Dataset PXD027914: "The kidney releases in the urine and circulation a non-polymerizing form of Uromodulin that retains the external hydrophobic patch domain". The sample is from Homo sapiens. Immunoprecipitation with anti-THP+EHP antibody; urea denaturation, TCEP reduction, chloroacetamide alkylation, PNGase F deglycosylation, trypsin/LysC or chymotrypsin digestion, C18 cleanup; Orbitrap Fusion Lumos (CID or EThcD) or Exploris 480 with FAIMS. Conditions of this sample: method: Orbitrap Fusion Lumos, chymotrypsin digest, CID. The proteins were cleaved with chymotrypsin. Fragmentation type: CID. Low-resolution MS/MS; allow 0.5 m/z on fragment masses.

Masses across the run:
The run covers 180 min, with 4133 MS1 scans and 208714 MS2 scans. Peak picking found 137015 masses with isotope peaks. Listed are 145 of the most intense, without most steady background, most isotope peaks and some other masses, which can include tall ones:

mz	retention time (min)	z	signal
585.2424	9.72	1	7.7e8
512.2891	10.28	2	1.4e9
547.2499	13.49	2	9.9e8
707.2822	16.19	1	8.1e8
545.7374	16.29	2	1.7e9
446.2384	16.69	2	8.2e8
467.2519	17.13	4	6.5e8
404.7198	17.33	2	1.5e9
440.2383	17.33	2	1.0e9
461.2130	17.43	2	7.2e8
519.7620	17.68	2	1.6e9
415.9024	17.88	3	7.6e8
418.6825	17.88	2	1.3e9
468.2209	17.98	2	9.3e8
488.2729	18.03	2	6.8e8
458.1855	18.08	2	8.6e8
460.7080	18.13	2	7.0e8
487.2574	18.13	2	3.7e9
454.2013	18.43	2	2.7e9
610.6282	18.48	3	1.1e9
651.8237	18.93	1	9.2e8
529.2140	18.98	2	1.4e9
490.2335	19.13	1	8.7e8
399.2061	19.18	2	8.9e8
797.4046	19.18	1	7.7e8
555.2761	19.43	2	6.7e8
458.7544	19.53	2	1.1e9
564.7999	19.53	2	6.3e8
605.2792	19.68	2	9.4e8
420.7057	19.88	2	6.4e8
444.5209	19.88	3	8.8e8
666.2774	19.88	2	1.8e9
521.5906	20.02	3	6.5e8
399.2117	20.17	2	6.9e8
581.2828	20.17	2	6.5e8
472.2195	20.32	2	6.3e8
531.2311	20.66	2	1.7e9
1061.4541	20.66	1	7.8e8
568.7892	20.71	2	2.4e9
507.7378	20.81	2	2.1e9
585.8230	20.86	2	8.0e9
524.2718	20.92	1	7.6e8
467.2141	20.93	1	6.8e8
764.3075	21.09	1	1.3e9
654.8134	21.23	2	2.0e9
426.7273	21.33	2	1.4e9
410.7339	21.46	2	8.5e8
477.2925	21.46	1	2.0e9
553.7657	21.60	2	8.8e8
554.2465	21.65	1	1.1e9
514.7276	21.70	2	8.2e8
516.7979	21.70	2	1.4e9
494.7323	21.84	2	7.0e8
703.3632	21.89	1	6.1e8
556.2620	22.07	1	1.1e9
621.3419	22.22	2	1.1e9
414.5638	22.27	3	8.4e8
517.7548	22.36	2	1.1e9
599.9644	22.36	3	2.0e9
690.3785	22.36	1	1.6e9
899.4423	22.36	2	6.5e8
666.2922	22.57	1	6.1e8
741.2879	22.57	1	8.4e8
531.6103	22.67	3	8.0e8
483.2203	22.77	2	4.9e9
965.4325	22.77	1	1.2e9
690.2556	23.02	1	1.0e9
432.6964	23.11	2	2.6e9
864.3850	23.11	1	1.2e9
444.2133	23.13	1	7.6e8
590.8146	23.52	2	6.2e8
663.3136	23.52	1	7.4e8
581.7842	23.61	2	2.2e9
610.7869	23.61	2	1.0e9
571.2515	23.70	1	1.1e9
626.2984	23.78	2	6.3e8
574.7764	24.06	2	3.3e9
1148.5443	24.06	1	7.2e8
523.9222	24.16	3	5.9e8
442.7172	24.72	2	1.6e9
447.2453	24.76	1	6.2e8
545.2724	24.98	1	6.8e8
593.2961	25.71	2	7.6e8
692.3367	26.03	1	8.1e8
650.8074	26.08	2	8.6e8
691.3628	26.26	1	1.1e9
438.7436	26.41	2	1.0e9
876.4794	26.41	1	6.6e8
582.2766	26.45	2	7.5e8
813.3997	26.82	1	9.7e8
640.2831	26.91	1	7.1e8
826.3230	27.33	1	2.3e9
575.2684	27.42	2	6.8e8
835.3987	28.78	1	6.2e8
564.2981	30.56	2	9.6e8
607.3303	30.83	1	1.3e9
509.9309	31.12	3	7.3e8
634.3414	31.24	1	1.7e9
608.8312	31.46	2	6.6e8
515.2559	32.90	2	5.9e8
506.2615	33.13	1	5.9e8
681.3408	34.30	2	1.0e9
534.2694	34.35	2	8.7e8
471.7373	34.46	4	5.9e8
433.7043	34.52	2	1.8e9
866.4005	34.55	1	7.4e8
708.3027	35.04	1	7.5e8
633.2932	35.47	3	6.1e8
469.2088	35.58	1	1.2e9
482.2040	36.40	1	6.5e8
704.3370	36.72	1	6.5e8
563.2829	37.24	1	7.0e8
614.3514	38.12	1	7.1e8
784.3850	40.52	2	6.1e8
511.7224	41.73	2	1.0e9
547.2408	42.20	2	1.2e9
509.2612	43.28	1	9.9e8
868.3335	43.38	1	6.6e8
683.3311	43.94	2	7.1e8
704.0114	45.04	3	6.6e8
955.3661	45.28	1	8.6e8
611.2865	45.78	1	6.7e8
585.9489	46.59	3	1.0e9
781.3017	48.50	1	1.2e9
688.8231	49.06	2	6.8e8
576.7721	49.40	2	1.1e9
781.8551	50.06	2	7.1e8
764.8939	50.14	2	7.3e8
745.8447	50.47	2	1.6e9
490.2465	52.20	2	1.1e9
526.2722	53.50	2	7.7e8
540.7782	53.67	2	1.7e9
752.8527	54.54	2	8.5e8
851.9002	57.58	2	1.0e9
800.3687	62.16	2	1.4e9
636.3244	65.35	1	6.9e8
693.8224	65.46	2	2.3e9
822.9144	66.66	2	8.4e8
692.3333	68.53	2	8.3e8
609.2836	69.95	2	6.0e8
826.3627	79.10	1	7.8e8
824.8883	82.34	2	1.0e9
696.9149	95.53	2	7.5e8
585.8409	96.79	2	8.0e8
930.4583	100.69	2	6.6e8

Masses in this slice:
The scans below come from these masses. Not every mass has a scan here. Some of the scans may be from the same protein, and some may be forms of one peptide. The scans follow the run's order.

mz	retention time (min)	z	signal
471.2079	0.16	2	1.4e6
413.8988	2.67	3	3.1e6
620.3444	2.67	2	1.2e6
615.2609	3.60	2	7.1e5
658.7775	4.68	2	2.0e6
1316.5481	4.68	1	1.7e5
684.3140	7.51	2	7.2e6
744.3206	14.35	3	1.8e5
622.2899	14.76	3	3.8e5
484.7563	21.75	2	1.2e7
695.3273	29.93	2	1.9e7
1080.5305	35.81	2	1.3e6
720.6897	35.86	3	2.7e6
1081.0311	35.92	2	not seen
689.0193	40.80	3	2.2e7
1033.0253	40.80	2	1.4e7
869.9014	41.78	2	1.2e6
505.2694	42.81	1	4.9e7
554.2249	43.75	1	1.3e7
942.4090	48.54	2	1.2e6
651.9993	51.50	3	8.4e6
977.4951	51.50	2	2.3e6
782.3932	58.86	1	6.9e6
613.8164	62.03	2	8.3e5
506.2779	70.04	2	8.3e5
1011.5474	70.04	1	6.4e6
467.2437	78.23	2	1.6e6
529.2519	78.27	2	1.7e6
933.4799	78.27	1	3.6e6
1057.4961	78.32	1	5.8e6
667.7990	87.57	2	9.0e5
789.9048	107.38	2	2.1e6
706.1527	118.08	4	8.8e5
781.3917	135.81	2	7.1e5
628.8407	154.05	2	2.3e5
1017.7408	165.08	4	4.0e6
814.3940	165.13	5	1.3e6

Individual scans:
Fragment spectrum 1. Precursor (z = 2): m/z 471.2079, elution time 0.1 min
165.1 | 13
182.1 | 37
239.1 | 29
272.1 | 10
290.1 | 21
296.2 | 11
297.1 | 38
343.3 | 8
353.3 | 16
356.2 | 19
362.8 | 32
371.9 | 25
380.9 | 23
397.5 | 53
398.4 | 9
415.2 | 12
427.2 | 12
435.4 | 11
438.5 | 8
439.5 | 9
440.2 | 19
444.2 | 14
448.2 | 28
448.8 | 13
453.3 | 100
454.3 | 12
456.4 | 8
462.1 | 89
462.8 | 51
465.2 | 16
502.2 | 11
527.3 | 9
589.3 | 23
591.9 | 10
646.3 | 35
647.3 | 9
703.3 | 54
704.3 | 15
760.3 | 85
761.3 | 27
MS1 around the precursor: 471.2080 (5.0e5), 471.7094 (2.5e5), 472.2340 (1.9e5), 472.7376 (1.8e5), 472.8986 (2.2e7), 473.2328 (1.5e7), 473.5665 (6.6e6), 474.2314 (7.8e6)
Fragment ions: {"y(1)": 182.1, "y(2)": 239.1, "y(3)": 296.2, "y(4)": 353.3, "y(5)": 440.2, "y(6)": 527.3, "b(5)": 415.2, "b(6)": 502.2, "b(7)": 589.3, "b(8)": 646.3, "b(9)": 703.3, "b(10)": 760.3, "b(10)++": 380.9, "b(9)-H2O++": 343.3, "parent-H2O++": 462.1, "b(8) iso1": 647.3, "b(9) iso1": 704.3, "b(10) iso1": 761.3}
Best match: GGRGSSSGGGY
Reliability: firm, 99%
Protein: Keratin, type II cytoskeletal 2 epidermal (KRT2, P35908) (or a close relative), a common contaminant

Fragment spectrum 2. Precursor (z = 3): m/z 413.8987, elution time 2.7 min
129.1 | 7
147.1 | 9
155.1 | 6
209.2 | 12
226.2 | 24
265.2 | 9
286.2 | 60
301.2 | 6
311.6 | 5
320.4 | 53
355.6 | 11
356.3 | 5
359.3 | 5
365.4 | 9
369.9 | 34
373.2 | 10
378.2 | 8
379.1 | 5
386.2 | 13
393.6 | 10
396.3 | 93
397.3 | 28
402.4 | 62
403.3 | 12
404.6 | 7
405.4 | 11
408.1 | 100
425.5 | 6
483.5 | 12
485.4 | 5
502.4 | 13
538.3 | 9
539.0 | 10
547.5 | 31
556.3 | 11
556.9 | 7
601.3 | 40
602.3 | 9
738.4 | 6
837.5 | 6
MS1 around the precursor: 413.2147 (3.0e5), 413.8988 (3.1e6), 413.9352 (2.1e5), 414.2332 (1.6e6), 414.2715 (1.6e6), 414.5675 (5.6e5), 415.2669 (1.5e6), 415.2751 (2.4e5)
Fragment ions: {"y(1)": 147.1, "y(3)": 403.3, "y(4)": 502.4, "y(5)++": 320.4, "b(3)": 373.2, "b(5)": 601.3, "b(5)++": 301.2, "b(6)": 738.4, "b(6)++": 369.9, "b(7)": 837.5, "b(8)++": 483.5, "b(9)++": 547.5, "b(9)+++": 365.4, "y(3)-NH3": 386.2, "y(4)-NH3": 485.4, "y(7)-H2O++": 425.5, "b(2)-H2O": 226.2, "b(9)-H2O++": 538.3, "parent-H2O+++": 408.1, "b(5) iso1": 602.3}
Best match: RSEIDHVKKQ
Reliability: firm, 99%
Protein: Keratin, type II cytoskeletal 6B (KRT6B, P04259) (or a close relative), a common contaminant

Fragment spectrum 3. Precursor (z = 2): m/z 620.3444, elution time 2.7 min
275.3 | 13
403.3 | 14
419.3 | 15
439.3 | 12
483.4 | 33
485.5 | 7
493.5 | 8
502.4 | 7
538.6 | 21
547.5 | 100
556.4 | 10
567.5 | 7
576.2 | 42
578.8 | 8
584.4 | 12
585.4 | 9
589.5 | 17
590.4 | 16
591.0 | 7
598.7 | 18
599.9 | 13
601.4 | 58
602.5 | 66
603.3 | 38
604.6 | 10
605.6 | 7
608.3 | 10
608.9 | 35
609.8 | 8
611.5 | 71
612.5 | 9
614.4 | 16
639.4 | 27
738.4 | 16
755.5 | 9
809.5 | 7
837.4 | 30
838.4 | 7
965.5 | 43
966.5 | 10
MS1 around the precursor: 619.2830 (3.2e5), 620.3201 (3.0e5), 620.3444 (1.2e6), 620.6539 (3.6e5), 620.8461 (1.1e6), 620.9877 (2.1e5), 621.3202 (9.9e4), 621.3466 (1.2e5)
Same neutral mass as scan 2, in a different charge state and at about the same time. The peaks in common include that scan's b(5), b(6), b(7), b(8)++, b(9)++, y(3) and y(4).
Fragment ions: {"y(2)": 275.3, "y(3)": 403.3, "y(4)": 502.4, "y(5)": 639.4, "b(5)": 601.4, "b(6)": 738.4, "b(7)": 837.4, "b(7)++": 419.3, "b(8)": 965.5, "b(8)++": 483.4, "b(9)++": 547.5, "y(4)-NH3": 485.5, "a(7)": 809.5, "parent-H2O++": 611.5, "b(7) iso1": 838.4, "b(8) iso1": 966.5}
Best match: RSEIDHVKKQ
Reliability: firm, 99%
Protein: Keratin, type II cytoskeletal 6B (KRT6B, P04259) (or a close relative), a common contaminant

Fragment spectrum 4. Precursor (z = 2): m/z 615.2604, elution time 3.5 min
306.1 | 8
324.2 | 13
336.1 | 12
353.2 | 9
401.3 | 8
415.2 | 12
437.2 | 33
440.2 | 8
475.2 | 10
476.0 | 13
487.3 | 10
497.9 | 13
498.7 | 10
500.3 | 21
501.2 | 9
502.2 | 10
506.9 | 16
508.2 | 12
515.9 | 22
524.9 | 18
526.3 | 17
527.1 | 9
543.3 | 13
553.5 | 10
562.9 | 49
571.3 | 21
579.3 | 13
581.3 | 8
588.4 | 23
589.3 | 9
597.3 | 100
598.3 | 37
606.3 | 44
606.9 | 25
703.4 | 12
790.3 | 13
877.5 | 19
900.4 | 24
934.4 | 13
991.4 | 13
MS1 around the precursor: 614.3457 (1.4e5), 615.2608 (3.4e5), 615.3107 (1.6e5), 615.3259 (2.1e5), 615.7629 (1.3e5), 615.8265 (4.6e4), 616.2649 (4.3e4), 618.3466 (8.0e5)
Fragment ions: {"y(4)": 353.2, "y(5)": 440.2, "y(13)++": 543.3, "b(6)": 502.2, "b(9)": 703.4, "b(10)": 790.3, "b(11)": 877.5, "b(12)": 934.4, "b(13)": 991.4, "y(14)-H2O++": 562.9, "parent-H2O++": 606.3}
Best match: SGGGSRGGSSSGGGY
Reliability: firm, 99%
Protein: Keratin, type II cytoskeletal 2 epidermal (KRT2, P35908) (or a close relative), a common contaminant

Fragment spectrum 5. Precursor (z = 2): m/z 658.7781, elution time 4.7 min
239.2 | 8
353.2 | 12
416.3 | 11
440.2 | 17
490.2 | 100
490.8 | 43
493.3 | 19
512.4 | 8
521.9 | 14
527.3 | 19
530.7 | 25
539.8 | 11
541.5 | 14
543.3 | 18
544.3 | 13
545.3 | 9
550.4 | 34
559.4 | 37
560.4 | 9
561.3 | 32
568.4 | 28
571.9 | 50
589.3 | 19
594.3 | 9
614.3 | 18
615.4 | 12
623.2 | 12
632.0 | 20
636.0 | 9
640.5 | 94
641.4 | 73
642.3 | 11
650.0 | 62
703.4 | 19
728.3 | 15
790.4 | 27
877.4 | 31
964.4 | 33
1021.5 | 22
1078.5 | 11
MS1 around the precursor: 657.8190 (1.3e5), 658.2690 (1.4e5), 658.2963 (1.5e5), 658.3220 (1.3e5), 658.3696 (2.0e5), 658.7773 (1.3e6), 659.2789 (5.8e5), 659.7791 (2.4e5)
Compared with scan 4, this peptide measures about 87.04 Da heavier. Shared peaks include scan 4's y(4), y(5) and y(13)++. Moved by the same mass: scan 4's b(6) to 589.3 (b(7) here), b(9) to 790.4 (b(10) here), b(10) to 877.4 (b(11) here), b(11) to 964.4 (b(12) here), b(12) to 1021.5 (b(13) here).
Fragment ions: {"y(2)": 239.2, "y(4)": 353.2, "y(5)": 440.2, "y(6)": 527.3, "y(7)": 614.3, "y(9)": 728.3, "y(13)++": 543.3, "y(14)++": 571.9, "b(7)": 589.3, "b(9)": 703.4, "b(10)": 790.4, "b(11)": 877.4, "b(12)": 964.4, "b(13)": 1021.5, "b(14)": 1078.5, "b(14)++": 539.8, "b(15)++": 568.4, "a(7)": 561.3, "parent-H2O++": 650.0}
Best match: SSGGGSRGGSSSGGGY
Reliability: firm, 99%
Protein: Keratin, type II cytoskeletal 2 epidermal (KRT2, P35908) (or a close relative), a common contaminant

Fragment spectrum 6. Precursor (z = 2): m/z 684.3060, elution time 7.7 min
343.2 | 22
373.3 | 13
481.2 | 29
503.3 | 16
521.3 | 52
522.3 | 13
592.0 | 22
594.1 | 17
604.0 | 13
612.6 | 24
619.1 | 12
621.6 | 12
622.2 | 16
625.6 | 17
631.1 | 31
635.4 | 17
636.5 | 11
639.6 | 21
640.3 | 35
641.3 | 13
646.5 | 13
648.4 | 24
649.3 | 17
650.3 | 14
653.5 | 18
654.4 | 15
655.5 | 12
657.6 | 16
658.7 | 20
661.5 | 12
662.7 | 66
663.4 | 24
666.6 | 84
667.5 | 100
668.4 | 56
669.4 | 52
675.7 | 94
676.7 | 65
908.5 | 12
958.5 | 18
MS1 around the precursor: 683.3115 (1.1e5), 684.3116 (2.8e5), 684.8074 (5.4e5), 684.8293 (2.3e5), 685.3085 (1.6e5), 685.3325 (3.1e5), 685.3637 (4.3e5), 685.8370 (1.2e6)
Fragment ions: {"y(7)": 635.4, "y(10)": 908.5, "y(15)++": 612.6, "b(6)": 373.3, "parent-H2O++": 675.7}
Best match: GSGGGGSSSVKGSSGEA
Reliability: fair, 80%
Protein: Keratin, type II cytoskeletal 2 epidermal (KRT2, P35908) (or a close relative), a common contaminant, if the peptide is right

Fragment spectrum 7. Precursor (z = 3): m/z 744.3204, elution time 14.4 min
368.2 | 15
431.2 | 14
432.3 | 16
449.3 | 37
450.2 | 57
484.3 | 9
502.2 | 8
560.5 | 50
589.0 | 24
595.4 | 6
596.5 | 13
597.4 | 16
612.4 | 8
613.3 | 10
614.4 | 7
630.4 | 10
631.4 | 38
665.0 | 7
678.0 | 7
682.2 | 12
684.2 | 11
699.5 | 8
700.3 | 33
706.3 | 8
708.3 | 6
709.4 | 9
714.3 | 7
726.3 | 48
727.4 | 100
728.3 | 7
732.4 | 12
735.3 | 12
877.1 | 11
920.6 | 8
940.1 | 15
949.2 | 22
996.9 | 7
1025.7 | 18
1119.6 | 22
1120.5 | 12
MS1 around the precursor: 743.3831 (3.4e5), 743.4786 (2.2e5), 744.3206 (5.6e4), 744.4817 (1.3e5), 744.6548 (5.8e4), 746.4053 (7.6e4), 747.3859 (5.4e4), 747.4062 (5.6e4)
Fragment ions: {"y(17)++": 727.4, "y(21)++": 877.1, "y(22)++": 920.6, "y(23)++": 949.2, "y(25)+++": 706.3, "b(17)+++": 450.2, "b(25)++": 996.9, "b(26)++": 1025.7, "b(26)+++": 684.2, "b(18)+++ or b(12)++": 502.2, "b(23)++ or y(23)-H2O++": 940.1}
Best match: GGGYGSGGGKHSSGGGSRGGSSSGGGY
Reliability: good, 90%
Protein: Keratin, type II cytoskeletal 2 epidermal (KRT2, P35908) (or a close relative), a common contaminant

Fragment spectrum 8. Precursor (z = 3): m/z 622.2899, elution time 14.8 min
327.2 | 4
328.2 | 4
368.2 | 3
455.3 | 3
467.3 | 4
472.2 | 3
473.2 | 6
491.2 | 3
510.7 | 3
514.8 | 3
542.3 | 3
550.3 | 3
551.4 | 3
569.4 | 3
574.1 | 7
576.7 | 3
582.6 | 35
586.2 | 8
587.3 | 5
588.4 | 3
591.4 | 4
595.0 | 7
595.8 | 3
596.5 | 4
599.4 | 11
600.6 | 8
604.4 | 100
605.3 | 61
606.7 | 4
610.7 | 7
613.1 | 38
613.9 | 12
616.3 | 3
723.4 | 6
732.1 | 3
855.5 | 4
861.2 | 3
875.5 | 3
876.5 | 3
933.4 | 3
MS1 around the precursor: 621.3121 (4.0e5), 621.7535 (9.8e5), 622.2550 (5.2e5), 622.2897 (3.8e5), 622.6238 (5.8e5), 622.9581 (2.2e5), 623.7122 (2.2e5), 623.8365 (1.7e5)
Fragment ions: {"y(5)": 455.3, "y(6)": 542.3, "y(7)": 599.4, "y(11)": 933.4, "y(12)++": 510.7, "y(21)++": 861.2, "b(22)++": 855.5}
Best match: GSGGGSKGGSISGGGYGSGGGKH
Reliability: firm, 99%
Protein: Keratin, type II cytoskeletal 2 epidermal (KRT2, P35908) (or a close relative), a common contaminant

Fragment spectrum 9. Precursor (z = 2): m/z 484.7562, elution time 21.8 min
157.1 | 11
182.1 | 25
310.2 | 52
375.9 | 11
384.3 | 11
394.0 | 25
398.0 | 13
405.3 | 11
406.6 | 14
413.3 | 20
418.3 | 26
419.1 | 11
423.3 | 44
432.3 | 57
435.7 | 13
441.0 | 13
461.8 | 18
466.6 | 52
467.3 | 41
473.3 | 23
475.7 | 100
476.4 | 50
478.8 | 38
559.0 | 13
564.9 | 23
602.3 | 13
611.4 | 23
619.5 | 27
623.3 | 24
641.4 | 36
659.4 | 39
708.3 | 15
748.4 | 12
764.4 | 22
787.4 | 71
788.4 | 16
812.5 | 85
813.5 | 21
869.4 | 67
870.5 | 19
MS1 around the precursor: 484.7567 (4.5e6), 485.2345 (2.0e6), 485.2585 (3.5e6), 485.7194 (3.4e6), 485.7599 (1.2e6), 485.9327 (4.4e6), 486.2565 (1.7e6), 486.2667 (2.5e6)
Fragment ions: {"y(1)": 182.1, "y(2)": 310.2, "y(3)": 423.3, "y(5)": 611.4, "y(8)": 812.5, "y(8)++": 406.6, "y(9)": 869.4, "b(2)": 157.1, "b(8)": 659.4, "b(9)": 787.4, "y(3)-H2O": 405.3, "b(8)-H2O": 641.4, "parent-H2O++": 475.7, "b(9) iso1": 788.4, "y(8) iso1": 813.5, "y(9) iso1": 870.5}
Best match: VGGGSSTIKY
Reliability: firm, 99%
Protein: Keratin, type II cytoskeletal 6B (KRT6B, P04259) (or a close relative), a common contaminant

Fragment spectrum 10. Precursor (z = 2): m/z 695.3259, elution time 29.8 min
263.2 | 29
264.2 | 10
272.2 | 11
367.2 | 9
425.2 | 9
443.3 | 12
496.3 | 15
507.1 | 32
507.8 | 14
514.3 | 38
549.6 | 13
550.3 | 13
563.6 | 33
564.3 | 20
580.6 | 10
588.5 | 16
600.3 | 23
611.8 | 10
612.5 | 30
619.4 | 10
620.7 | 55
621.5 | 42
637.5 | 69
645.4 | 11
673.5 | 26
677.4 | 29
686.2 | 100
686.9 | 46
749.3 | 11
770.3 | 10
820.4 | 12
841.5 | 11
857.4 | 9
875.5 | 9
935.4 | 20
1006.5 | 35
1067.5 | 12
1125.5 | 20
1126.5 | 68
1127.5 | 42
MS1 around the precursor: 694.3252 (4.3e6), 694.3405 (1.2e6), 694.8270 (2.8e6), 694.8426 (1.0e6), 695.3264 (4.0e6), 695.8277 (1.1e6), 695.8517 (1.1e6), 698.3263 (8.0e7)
Fragment ions: {"y(6)": 749.3, "y(7)": 820.4, "y(8)": 935.4, "y(9)": 1006.5, "b(8)": 770.3, "b(4)-NH3": 367.2, "parent-H2O++": 686.2}
Best match: QAAIADAEQRGEM
Reliability: good, 90%
Protein: Keratin, type II cytoskeletal 6B (KRT6B, P04259) (or a close relative), a common contaminant

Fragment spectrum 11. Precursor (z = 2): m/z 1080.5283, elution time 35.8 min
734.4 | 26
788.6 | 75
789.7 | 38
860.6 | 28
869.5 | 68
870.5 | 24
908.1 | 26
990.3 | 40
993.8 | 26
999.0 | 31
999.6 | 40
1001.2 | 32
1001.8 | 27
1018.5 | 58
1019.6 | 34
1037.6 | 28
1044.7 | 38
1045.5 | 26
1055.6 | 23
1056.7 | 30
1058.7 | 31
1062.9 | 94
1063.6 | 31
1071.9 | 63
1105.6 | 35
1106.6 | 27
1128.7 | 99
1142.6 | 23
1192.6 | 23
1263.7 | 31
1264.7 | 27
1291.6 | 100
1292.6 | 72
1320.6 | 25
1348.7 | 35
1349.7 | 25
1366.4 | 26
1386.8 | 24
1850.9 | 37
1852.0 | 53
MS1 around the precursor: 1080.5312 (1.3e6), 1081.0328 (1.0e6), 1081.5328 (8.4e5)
Relative to scan 9, the neutral mass is about 1191.54 Da heavier. The peaks in common include that scan's y(9). Shifted by that mass: scan 9's b(2) to 1348.7 (b(16) here), b(8) to 1850.9 (b(22) here).
Fragment ions: {"y(9)": 869.5, "y(11)": 1055.6, "y(12)": 1142.6, "y(22)++": 993.8, "b(8)": 734.4, "b(12)": 1018.5, "b(13)": 1105.6, "b(14)": 1192.6, "b(15)": 1291.6, "b(16)": 1348.7, "b(22)": 1850.9, "b(21)-H2O++": 860.6, "a(16)": 1320.6, "parent-H2O++": 1071.9, "y(9) iso1": 870.5, "b(12) iso1": 1019.6, "b(13) iso1": 1106.6, "b(15) iso1": 1292.6, "b(16) iso1": 1349.7}
Best match: SSSSGRATGGGLSSVGGGSSTIKY
Reliability: good, 90%
Protein: Keratin, type II cytoskeletal 6B (KRT6B, P04259) (or a close relative), a common contaminant

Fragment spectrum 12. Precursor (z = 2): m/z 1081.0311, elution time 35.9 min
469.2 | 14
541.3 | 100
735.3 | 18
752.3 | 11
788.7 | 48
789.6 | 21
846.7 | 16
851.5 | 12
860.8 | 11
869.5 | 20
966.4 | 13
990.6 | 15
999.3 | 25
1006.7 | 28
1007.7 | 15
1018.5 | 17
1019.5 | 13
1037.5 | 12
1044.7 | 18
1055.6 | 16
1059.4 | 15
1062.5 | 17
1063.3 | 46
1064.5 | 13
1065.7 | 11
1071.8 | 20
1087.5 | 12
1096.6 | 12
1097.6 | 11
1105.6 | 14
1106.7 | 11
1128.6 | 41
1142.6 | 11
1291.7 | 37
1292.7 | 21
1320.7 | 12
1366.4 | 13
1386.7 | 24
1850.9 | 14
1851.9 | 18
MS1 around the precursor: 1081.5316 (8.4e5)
Fragment ions: {"y(9)": 869.5, "y(11)": 1055.6, "y(12)": 1142.6, "b(12)": 1018.5, "b(13)": 1105.6, "b(15)": 1291.7, "b(22)": 1850.9, "y(9)-H2O": 851.5, "b(13)-H2O": 1087.5, "a(16)": 1320.7, "y(11)-H2O or y(23)++": 1037.5, "parent-H2O++": 1071.8, "b(12) iso1": 1019.5, "b(13) iso1": 1106.7, "b(15) iso1": 1292.7, "b(22) iso1": 1851.9}
Best match: SSSSGRATGGGLSSVGGGSSTIKY isolated at M+1
Reliability: tentative, 60%
Protein: Keratin, type II cytoskeletal 6B (KRT6B, P04259) (or a close relative), a common contaminant, if the peptide is right

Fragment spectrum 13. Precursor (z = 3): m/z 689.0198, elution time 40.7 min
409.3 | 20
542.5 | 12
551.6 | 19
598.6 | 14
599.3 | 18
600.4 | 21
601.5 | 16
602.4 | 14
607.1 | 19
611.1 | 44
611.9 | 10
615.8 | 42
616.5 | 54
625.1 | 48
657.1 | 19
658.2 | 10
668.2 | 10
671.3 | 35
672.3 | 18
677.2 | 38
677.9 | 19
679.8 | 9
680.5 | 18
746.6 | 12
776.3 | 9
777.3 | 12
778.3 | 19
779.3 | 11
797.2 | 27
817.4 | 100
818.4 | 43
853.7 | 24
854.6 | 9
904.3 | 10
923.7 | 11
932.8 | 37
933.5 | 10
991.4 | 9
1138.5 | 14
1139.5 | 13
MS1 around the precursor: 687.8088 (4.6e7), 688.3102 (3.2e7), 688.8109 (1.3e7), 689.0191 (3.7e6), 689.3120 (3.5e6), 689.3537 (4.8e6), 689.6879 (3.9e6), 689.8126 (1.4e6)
Fragment ions: {"y(8)": 817.4, "y(8)++": 409.3, "y(11)++": 611.1, "y(14)++": 746.6, "y(15)++": 797.2, "y(16)++": 853.7, "y(17)++": 904.3, "y(18)++": 932.8, "b(11)++": 551.6, "b(12)++": 625.1, "y(13)-H2O++": 680.5, "b(7)-NH3": 671.3, "b(11)-H2O++": 542.5, "b(12)-H2O++": 615.8, "b(7)-NH3 iso1": 672.3, "y(8) iso1": 818.4}
Best match: NSGTLTNGVRTFPSVRQSSG
Reliability: good, 90%

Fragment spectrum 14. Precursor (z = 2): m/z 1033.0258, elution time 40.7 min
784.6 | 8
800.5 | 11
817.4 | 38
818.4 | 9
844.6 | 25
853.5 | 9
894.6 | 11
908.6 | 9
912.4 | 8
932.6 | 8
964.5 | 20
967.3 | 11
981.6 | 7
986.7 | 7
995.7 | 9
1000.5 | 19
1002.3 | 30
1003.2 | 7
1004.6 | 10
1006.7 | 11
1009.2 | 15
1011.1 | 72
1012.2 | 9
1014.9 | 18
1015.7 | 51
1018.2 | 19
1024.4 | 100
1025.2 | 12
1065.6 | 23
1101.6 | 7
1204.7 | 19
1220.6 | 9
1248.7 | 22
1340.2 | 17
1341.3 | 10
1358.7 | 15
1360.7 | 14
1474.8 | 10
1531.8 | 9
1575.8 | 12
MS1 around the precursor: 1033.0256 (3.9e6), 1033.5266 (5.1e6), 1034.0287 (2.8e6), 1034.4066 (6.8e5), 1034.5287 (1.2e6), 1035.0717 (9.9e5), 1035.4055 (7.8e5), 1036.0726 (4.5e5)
The same neutral mass as scan 13, in a different charge state and at about the same time. Recurring here: that scan's y(8), y(16)++ and y(18)++.
Fragment ions: {"y(8)": 817.4, "y(9)": 964.5, "y(10)": 1065.6, "y(16)++": 853.5, "y(18)++": 932.6, "b(10)": 1000.5, "b(11)": 1101.6, "b(12)": 1248.7, "b(15)": 1531.8, "b(17)++": 908.6, "b(19)++": 995.7, "y(8)-NH3": 800.5, "y(11)-NH3": 1204.7, "y(13)-NH3": 1360.7, "y(14)-NH3": 1474.8, "y(15)-NH3": 1575.8, "b(19)-H2O++": 986.7, "a(12)": 1220.6, "parent-H2O++": 1024.4, "y(8) iso1": 818.4}
Best match: NSGTLTNGVRTFPSVRQSSG
Reliability: good, 90%

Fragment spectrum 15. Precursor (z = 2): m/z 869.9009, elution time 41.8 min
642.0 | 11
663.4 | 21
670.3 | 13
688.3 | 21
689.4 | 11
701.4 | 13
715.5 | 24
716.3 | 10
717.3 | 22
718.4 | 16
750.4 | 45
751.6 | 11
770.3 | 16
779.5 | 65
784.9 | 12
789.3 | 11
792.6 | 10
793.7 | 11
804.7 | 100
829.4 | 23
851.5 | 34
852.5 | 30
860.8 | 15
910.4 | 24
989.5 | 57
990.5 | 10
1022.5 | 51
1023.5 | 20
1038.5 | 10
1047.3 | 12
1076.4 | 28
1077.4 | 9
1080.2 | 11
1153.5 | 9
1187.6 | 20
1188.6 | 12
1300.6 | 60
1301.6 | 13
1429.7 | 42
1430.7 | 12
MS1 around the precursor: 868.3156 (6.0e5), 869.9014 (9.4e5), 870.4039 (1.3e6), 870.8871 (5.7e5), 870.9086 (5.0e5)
Fragment ions: {"y(6)": 750.4, "y(7)": 910.4, "y(8)": 1038.5, "y(9)": 1153.5, "y(13)++": 784.9, "b(7)": 701.4, "b(8)": 829.4, "b(9)": 989.5, "b(11)": 1187.6, "b(12)": 1300.6, "b(13)": 1429.7, "b(13)++": 715.5, "b(14)++": 779.5, "parent-H2O++": 860.8, "y(6) iso1": 751.6, "b(9) iso1": 990.5, "b(11) iso1": 1188.6, "b(12) iso1": 1301.6, "b(13) iso1": 1430.7}
Best match: AVSQEADKC(cam)PTLEQY
Reliability: firm, 99%
Protein: T-complex protein 1 subunit epsilon (CCT5, P48643)

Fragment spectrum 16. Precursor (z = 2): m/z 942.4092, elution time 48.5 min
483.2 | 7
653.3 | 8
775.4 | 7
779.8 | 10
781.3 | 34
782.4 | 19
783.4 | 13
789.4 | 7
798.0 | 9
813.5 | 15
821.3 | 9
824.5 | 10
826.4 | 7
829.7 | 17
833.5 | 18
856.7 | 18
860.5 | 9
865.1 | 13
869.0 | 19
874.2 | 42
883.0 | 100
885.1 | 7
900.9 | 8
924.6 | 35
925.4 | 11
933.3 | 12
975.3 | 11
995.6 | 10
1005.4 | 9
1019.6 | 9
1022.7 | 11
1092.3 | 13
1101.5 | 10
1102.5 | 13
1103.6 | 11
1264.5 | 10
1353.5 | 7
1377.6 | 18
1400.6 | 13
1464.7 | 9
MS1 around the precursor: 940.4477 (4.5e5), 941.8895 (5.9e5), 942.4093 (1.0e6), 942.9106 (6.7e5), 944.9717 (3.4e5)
Fragment ions: {"y(15)++": 821.3, "b(7)": 874.2, "b(8)": 1005.4, "b(9)": 1092.3, "b(11)": 1264.5, "b(12)": 1377.6, "b(13)": 1464.7, "b(15)++": 833.5, "b(16)++": 883.0, "y(8)-NH3": 775.4, "parent-H2O++": 933.3}
Best match: LEGEEC(cam)RMSGDLSSNVT
Reliability: firm, 99%
Protein: Keratin, type II cytoskeletal 2 epidermal (KRT2, P35908) (or a close relative), a common contaminant

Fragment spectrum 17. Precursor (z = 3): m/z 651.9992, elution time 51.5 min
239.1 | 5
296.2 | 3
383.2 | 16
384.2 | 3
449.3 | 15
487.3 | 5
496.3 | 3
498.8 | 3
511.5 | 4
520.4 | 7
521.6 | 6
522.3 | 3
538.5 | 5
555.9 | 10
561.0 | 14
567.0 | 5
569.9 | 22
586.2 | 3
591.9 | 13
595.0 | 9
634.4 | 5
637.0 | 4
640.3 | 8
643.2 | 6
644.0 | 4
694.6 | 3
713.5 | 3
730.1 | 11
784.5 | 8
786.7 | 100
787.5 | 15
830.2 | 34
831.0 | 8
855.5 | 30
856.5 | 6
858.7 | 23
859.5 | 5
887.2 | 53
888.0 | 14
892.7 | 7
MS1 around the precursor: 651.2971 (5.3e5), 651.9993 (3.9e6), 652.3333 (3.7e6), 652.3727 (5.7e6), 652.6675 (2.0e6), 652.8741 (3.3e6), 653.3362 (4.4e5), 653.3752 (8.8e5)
Fragment ions: {"y(2)": 239.1, "y(3)": 296.2, "y(4)": 383.2, "y(5)": 496.3, "y(19)++": 892.7, "b(15)++": 694.6, "b(16)++": 730.1, "b(17)++": 786.7, "b(18)++": 830.2, "b(19)++": 858.7, "b(20)++": 887.2, "b(20)+++": 591.9, "y(4) iso1": 384.2}
Best match: GLGGSKRISIGGGSC(cam)AISGGY
Reliability: good, 90%
Protein: Keratin, type II cytoskeletal 6B (KRT6B, P04259) (or a close relative), a common contaminant

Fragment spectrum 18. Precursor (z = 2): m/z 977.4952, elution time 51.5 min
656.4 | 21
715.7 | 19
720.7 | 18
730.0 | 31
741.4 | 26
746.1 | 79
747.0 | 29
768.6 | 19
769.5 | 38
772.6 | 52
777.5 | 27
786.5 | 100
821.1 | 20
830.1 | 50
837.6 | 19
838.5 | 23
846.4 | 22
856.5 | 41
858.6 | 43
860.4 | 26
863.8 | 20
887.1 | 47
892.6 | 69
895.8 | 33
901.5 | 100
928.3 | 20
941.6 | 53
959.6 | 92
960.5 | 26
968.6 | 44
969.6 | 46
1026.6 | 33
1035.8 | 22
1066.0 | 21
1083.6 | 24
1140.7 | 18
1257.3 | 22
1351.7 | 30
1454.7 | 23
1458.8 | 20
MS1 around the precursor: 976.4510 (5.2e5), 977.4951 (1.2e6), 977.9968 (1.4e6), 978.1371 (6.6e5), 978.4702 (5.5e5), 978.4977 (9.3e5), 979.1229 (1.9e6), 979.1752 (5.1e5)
The same neutral mass as scan 17, at another charge and at about the same time. Shared peaks include that scan's b(16)++, b(17)++, b(18)++, b(19)++, b(20)++ and y(19)++.
Fragment ions: {"y(10)": 928.3, "y(15)": 1454.7, "y(19)++": 892.6, "b(7)": 656.4, "b(8)": 769.5, "b(9)": 856.5, "b(10)": 969.6, "b(11)": 1026.6, "b(12)": 1083.6, "b(13)": 1140.7, "b(16)": 1458.8, "b(16)++": 730.0, "b(17)++": 786.5, "b(18)++": 830.1, "b(19)++": 858.6, "b(20)++": 887.1, "b(9)-H2O": 838.5, "a(8)": 741.4, "parent-H2O++": 968.6}
Best match: GLGGSKRISIGGGSC(cam)AISGGY
Reliability: firm, 99%
Protein: Keratin, type II cytoskeletal 6B (KRT6B, P04259) (or a close relative), a common contaminant

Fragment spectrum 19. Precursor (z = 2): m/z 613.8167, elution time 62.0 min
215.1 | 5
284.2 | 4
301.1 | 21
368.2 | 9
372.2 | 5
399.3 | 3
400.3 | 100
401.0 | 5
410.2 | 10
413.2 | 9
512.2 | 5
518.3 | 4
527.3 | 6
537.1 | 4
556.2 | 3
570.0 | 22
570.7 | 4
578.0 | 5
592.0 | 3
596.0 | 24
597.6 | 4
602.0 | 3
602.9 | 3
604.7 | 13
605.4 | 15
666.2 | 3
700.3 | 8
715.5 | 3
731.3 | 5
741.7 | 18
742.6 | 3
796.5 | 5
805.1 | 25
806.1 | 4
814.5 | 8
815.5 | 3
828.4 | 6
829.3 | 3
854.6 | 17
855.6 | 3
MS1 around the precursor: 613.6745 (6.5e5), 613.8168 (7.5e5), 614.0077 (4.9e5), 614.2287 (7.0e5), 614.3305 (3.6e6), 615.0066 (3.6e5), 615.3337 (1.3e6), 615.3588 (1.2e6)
Fragment ions: {"y(4)": 413.2, "y(5)": 512.2, "y(7)": 700.3, "y(8)": 828.4, "b(4)": 399.3, "b(5)": 527.3, "b(7)": 715.5, "b(8)": 814.5, "b(8)-H2O": 796.5, "parent-H2O++": 604.7, "b(8) iso1": 815.5, "y(8) iso1": 829.3}
Best match: ISVVQSTVSSGY
Reliability: good, 90%
Protein: Keratin, type II cytoskeletal 6B (KRT6B, P04259) (or a close relative), a common contaminant

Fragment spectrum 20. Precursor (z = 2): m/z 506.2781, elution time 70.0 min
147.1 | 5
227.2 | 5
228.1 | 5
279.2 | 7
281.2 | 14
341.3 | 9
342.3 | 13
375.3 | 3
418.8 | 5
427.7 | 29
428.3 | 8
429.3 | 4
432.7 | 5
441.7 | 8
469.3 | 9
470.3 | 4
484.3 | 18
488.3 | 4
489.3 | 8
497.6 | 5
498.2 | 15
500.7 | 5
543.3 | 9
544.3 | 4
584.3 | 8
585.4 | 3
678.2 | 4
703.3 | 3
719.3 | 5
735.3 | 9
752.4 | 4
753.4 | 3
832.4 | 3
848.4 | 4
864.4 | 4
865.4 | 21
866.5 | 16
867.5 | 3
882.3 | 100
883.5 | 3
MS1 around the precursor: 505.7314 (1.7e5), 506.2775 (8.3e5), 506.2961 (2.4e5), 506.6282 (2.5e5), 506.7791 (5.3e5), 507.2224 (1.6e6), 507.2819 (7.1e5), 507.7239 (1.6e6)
Fragment ions: {"y(1)": 147.1, "y(4)": 428.3, "y(5)": 543.3, "b(2)": 228.1, "b(4)": 469.3, "b(5)": 584.3, "b(7)": 752.4, "b(8)": 865.4, "b(8)-NH3": 848.4, "parent-NH3++": 498.2, "y(5) iso1": 544.3, "b(5) iso1": 585.4}
Best match: NLQIDPAIQ
Reliability: firm, 99%
Protein: Keratin, type II cytoskeletal 6B (KRT6B, P04259) (or a close relative), a common contaminant

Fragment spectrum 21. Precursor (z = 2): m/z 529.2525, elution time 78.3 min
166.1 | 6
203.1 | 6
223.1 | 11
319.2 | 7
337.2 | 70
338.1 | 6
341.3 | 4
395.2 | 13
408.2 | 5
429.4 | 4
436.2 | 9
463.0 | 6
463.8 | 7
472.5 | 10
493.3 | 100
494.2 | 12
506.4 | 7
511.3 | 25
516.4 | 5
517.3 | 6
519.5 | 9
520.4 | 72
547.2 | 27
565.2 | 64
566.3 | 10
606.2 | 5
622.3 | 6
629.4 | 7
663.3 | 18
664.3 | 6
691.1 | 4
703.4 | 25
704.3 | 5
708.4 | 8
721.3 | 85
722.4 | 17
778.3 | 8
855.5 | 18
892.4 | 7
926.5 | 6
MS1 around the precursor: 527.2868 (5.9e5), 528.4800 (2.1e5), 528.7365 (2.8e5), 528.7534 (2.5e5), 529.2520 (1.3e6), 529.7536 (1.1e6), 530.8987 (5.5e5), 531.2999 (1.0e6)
Fragment ions: {"y(1)": 166.1, "y(4)": 337.2, "y(5)": 436.2, "y(6)": 493.3, "y(7)": 606.2, "y(8)": 663.3, "b(4)": 395.2, "b(6)": 565.2, "b(7)": 622.3, "b(8)": 721.3, "b(9)": 778.3, "b(11)": 892.4, "y(4)-H2O": 319.2, "b(6)-H2O": 547.2, "b(8)-H2O": 703.4, "y(2) or a(2)": 223.1, "parent-H2O++": 520.4, "y(6) iso1": 494.2, "b(6) iso1": 566.3, "y(8) iso1": 664.3, "b(8) iso1": 722.4}
Best match: SYGSGLGVGGGF
Reliability: firm, 99%
Protein: Keratin, type II cytoskeletal 6B (KRT6B, P04259) (or a close relative), a common contaminant

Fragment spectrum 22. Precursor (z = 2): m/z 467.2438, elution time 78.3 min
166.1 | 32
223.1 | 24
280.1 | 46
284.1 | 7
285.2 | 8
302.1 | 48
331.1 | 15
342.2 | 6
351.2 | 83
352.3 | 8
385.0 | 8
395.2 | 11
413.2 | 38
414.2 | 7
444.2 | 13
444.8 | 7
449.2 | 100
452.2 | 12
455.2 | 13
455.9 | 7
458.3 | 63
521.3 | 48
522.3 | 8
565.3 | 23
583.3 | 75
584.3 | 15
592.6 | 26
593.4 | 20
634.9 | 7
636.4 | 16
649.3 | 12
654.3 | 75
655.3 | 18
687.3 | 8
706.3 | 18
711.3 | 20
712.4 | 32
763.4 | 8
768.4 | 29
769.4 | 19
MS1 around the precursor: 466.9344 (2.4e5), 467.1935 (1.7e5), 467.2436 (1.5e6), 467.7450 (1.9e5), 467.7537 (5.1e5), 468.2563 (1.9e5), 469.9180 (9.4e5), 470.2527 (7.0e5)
Fragment ions: {"y(1)": 166.1, "y(2)": 223.1, "y(3)": 280.1, "y(4)": 351.2, "y(6)": 521.3, "y(8)": 649.3, "y(9)": 706.3, "y(10)": 763.4, "b(4)": 285.2, "b(5)": 342.2, "b(6)": 413.2, "b(8)": 583.3, "b(9)": 654.3, "b(10)": 711.3, "b(11)": 768.4, "b(6)-H2O": 395.2, "b(7)-H2O": 452.2, "b(8)-H2O": 565.3, "b(9)-H2O": 636.4, "parent-H2O++": 458.3, "y(4) iso1": 352.3, "b(6) iso1": 414.2, "y(6) iso1": 522.3, "b(8) iso1": 584.3, "b(9) iso1": 655.3}
Best match: GLGGGAGLAGGF
Reliability: firm, 99%
Protein: Keratin, type II cytoskeletal 6B (KRT6B, P04259) (or a close relative), a common contaminant

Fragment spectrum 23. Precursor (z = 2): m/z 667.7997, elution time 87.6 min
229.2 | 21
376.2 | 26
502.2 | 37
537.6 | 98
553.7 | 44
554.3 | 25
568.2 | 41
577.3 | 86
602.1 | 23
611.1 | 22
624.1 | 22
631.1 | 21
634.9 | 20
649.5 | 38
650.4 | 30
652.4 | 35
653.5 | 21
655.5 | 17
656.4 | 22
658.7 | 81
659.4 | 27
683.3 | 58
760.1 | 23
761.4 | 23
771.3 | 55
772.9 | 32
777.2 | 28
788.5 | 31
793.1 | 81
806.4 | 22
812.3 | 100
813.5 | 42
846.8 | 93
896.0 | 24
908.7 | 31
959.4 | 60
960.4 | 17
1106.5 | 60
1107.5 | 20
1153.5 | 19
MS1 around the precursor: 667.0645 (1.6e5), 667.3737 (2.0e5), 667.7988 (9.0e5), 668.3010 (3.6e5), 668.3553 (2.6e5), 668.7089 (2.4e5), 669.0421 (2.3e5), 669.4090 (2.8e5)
Fragment ions: {"y(4)": 568.2, "y(5)": 683.3, "y(6)": 812.3, "y(7)": 959.4, "y(8)": 1106.5, "y(8)++": 553.7, "y(9)++": 611.1, "b(2)": 229.2, "b(3)": 376.2, "b(5)": 652.4, "b(9)": 1153.5, "b(9)++": 577.3, "parent-H2O++": 658.7, "y(6) iso1": 813.5, "y(7) iso1": 960.4, "y(8) iso1": 1107.5}
Best match: IDFFEDTERY
Reliability: firm, 99%
Protein: Histidine-rich glycoprotein (HRG, P04196)

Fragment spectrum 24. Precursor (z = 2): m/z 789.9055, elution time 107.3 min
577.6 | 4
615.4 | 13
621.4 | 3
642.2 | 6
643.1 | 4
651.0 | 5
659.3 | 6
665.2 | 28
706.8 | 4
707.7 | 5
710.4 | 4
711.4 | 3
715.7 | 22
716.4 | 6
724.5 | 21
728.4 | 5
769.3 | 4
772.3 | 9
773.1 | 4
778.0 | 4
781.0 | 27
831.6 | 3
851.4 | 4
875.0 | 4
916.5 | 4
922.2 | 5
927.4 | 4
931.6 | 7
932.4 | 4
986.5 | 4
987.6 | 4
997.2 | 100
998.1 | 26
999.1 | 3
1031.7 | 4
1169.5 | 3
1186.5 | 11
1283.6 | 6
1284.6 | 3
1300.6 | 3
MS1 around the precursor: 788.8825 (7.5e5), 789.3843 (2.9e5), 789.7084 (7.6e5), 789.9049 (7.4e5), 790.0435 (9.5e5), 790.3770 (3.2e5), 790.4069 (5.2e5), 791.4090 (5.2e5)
Fragment ions: {"y(7)": 851.4, "b(6)": 615.4, "b(7)": 728.4, "b(11)": 1186.5, "b(12)": 1300.6, "b(13)++": 724.5, "b(7)-H2O": 710.4, "b(9)-NH3": 927.4, "b(11)-NH3": 1169.5, "b(12)-NH3": 1283.6, "a(9)": 916.5, "parent-H2O++": 781.0, "b(12)-NH3 iso1": 1284.6}
Best match: QAKADTLTDEINFL
Reliability: good, 90%
Protein: Keratin, type II cytoskeletal 6B (KRT6B, P04259) (or a close relative), a common contaminant

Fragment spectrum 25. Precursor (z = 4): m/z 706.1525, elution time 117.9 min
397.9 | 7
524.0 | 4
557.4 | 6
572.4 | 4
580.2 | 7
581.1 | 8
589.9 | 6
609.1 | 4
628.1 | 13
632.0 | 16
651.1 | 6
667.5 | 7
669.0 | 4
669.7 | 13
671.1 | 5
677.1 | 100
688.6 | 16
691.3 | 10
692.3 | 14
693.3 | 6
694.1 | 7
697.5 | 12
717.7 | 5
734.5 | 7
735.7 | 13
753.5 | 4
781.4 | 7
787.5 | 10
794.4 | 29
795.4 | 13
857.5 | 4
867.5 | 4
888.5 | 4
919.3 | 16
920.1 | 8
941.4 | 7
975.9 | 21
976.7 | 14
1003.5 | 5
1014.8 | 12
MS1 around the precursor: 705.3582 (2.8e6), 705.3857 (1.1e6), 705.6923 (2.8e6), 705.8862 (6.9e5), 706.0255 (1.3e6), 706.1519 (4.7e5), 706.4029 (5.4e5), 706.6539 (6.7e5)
Fragment ions: {"y(6)": 697.5, "y(7)": 794.4, "y(7)++": 397.9, "y(12)++": 677.1, "b(13)++": 735.7, "b(18)++": 1014.8, "b(17)+++ or y(11)++": 628.1, "y(7) iso1": 795.4}
Best match: RLPPLRKGEVLPLPEANFPSFPLPH
Reliability: good, 90%
Protein: Histidine-rich glycoprotein (HRG, P04196)

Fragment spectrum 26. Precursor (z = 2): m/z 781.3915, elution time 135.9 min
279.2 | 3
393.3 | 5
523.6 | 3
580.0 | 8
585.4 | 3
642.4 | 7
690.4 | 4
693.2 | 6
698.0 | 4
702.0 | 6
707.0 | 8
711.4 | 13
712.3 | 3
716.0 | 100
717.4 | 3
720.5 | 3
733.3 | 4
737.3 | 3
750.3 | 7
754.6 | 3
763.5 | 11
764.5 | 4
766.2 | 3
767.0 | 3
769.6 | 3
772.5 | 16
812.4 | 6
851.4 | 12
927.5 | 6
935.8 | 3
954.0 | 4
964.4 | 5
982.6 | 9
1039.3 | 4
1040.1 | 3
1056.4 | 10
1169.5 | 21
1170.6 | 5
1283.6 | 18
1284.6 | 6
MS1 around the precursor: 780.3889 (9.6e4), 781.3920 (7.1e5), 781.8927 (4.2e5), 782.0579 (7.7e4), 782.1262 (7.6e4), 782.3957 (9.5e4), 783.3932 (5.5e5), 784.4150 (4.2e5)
Relative to scan 24, the neutral mass is about 17.03 Da lighter. Recurring here: that scan's y(7). Shifted by that mass, divided by the ion's charge: scan 24's b(7) to 711.4, b(11) to 1169.5, b(12) to 1283.6, b(13)++ to 716.0.
Fragment ions: {"y(2)": 279.2, "y(3)": 393.3, "y(6)": 750.3, "y(7)": 851.4, "y(8)": 964.4, "y(12)++": 690.4, "b(7)": 711.4, "b(8)": 812.4, "b(9)": 927.5, "b(10)": 1056.4, "b(11)": 1169.5, "b(12)": 1283.6, "b(13)++": 716.0, "y(6)-NH3": 733.3, "parent-H2O++": 772.5, "b(7) iso1": 712.3, "b(11) iso1": 1170.6, "b(12) iso1": 1284.6}
Best match: (pyro)-QAKADTLTDEINFL
Reliability: firm, 99%
Protein: Keratin, type II cytoskeletal 6B (KRT6B, P04259) (or a close relative), a common contaminant

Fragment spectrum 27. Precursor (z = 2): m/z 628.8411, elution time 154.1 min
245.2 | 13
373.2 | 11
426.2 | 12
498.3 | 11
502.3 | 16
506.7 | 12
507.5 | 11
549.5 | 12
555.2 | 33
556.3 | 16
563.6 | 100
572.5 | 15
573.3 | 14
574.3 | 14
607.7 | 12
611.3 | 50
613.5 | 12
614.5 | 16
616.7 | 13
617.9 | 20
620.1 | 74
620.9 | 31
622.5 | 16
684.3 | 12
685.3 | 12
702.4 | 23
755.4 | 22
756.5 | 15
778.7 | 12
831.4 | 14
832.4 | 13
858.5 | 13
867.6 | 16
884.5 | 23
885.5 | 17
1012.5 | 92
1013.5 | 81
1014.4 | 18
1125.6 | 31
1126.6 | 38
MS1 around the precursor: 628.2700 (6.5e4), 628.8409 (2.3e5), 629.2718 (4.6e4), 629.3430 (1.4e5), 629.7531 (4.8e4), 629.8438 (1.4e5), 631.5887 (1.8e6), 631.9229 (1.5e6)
Fragment ions: {"y(2)": 245.2, "y(3)": 373.2, "y(4)": 502.3, "y(5)": 573.3, "y(6)": 702.4, "y(7)": 831.4, "b(5)": 426.2, "b(6)": 555.2, "b(7)": 684.3, "b(8)": 755.4, "b(9)": 884.5, "b(10)": 1012.5, "b(11)": 1125.6, "y(6)-NH3": 685.3, "parent-H2O++": 620.1}
Best match: AGALLEEAEQLL
Reliability: firm, 99%
Protein: T-complex protein 1 subunit epsilon (CCT5, P48643)

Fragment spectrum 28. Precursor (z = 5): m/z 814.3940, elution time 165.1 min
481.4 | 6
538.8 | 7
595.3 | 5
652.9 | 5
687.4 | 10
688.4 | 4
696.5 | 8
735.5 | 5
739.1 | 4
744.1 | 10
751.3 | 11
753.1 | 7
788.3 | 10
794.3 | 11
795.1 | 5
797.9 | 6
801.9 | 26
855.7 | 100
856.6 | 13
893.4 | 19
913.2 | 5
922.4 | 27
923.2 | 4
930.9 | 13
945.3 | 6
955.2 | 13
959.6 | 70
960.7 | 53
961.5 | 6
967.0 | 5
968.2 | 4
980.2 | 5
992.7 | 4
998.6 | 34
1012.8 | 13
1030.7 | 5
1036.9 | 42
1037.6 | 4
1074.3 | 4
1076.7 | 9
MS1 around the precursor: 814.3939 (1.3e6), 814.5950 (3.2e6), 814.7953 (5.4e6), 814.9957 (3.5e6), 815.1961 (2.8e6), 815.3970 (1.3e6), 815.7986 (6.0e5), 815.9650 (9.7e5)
Fragment ions: {"y(17)++": 1012.8, "y(18)++": 1076.7, "y(19)+++": 751.3, "y(20)+++": 794.3, "y(22)+++": 855.7, "y(23)+++": 893.4, "y(24)+++": 922.4, "y(26)+++": 998.6, "y(27)+++": 1036.9, "b(8)": 961.5, "b(8)++": 481.4, "b(9)++": 538.8, "b(10)++": 595.3, "b(11)++": 652.9, "b(12)++": 696.5}
Best match: SM(ox)DNNRNLDLDSIIAEVKAQYEEIAQRSRAEAESW
Reliability: good, 90%
Protein: Keratin, type II cytoskeletal 6B (KRT6B, P04259) (or a close relative), a common contaminant

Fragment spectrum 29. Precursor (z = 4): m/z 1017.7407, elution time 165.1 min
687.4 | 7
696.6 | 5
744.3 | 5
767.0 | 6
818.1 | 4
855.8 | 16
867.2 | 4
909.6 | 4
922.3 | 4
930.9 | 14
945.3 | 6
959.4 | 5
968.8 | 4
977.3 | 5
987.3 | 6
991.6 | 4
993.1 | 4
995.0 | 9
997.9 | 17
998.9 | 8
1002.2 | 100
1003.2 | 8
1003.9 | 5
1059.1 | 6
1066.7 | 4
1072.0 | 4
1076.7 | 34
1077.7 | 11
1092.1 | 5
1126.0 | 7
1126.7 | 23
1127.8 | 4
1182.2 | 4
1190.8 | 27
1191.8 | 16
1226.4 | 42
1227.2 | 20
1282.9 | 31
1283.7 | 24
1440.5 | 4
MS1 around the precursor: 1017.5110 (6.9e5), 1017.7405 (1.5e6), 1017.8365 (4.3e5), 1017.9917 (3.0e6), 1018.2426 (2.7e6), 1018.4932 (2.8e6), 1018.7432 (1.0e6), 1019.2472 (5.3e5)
Fragment ions: {"y(13)++": 767.0, "y(18)++": 1076.7, "y(19)++": 1126.0, "y(20)++": 1190.8, "y(21)++": 1226.4, "y(22)++": 1282.9, "y(22)+++": 855.8, "y(25)++": 1440.5, "b(16)++": 909.6}
Best match: SM(ox)DNNRNLDLDSIIAEVKAQYEEIAQRSRAEAESW
Reliability: good, 90%
Protein: Keratin, type II cytoskeletal 6B (KRT6B, P04259) (or a close relative), a common contaminant

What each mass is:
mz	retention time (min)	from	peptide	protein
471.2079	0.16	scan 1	GGRGSSSGGGY	KRT2 (or a close relative), a contaminant
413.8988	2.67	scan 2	RSEIDHVKKQ	KRT6B (or a close relative), a contaminant
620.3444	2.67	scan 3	RSEIDHVKKQ	KRT6B (or a close relative), a contaminant
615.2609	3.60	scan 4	SGGGSRGGSSSGGGY	KRT2 (or a close relative), a contaminant
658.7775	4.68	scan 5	SSGGGSRGGSSSGGGY	KRT2 (or a close relative), a contaminant
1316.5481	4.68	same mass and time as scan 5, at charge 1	SSGGGSRGGSSSGGGY	KRT2 (or a close relative), a contaminant
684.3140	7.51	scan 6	GSGGGGSSSVKGSSGEA (uncertain)	KRT2 (or a close relative), a contaminant, if the peptide is right
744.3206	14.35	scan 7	GGGYGSGGGKHSSGGGSRGGSSSGGGY	KRT2 (or a close relative), a contaminant
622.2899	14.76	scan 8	GSGGGSKGGSISGGGYGSGGGKH	KRT2 (or a close relative), a contaminant
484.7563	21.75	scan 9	VGGGSSTIKY	KRT6B (or a close relative), a contaminant
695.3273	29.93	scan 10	QAAIADAEQRGEM	KRT6B (or a close relative), a contaminant
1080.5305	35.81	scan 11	SSSSGRATGGGLSSVGGGSSTIKY	KRT6B (or a close relative), a contaminant
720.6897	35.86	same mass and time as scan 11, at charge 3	SSSSGRATGGGLSSVGGGSSTIKY	KRT6B (or a close relative), a contaminant
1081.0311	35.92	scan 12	SSSSGRATGGGLSSVGGGSSTIKY isolated at M+1 (uncertain)	KRT6B (or a close relative), a contaminant, if the peptide is right
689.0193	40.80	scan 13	NSGTLTNGVRTFPSVRQSSG	-
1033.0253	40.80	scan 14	NSGTLTNGVRTFPSVRQSSG	-
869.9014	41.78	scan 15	AVSQEADKC(cam)PTLEQY	CCT5
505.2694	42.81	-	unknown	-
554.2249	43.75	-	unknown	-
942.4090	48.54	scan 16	LEGEEC(cam)RMSGDLSSNVT	KRT2 (or a close relative), a contaminant
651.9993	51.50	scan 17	GLGGSKRISIGGGSC(cam)AISGGY	KRT6B (or a close relative), a contaminant
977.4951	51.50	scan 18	GLGGSKRISIGGGSC(cam)AISGGY	KRT6B (or a close relative), a contaminant
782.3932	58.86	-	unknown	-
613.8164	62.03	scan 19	ISVVQSTVSSGY	KRT6B (or a close relative), a contaminant
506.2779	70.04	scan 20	NLQIDPAIQ	KRT6B (or a close relative), a contaminant
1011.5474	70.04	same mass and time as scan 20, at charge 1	NLQIDPAIQ	KRT6B (or a close relative), a contaminant
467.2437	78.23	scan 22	GLGGGAGLAGGF	KRT6B (or a close relative), a contaminant
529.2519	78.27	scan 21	SYGSGLGVGGGF	KRT6B (or a close relative), a contaminant
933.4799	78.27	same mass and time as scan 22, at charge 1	GLGGGAGLAGGF	KRT6B (or a close relative), a contaminant
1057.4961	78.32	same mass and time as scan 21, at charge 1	SYGSGLGVGGGF	KRT6B (or a close relative), a contaminant
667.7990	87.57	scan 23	IDFFEDTERY	HRG
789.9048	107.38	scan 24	QAKADTLTDEINFL	KRT6B (or a close relative), a contaminant
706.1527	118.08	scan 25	RLPPLRKGEVLPLPEANFPSFPLPH	HRG
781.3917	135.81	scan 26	(pyro)-QAKADTLTDEINFL	KRT6B (or a close relative), a contaminant
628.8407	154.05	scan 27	AGALLEEAEQLL	CCT5
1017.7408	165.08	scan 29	SM(ox)DNNRNLDLDSIIAEVKAQYEEIAQRSRAEAESW	KRT6B (or a close relative), a contaminant
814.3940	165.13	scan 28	SM(ox)DNNRNLDLDSIIAEVKAQYEEIAQRSRAEAESW	KRT6B (or a close relative), a contaminant

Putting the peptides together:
- Scans 1, 4, 5, 7, 8 and 16: 6 peptides of Keratin, type II cytoskeletal 2 epidermal (KRT2, P35908), a common contaminant. These scans cover residues 484-500, 522-532 and 574-612 of its 639 residues. Scan 6 may belong here too.
- Scans 2, 3, 9, 10, 11, 17, 18, 19, 20, 21, 22, 24, 26, 28 and 29: 11 peptides of Keratin, type II cytoskeletal 6B (KRT6B, P04259), a common contaminant. These scans cover residues 63-83, 111-122, 149-157, 285-298, 321-355, 392-401, 406-418, 486-497 and 516-551 of its 564 residues. 10 of the peptides could also come from a close relative. Scan 12 may belong here too.
- Scans 15 and 27: 2 peptides of T-complex protein 1 subunit epsilon (CCT5, P48643). These scans cover residues 113-124 and 432-446 of its 541 residues.
- Scans 23 and 25: 2 peptides of Histidine-rich glycoprotein (HRG, P04196). These scans cover residues 145-154 and 460-484 of its 525 residues.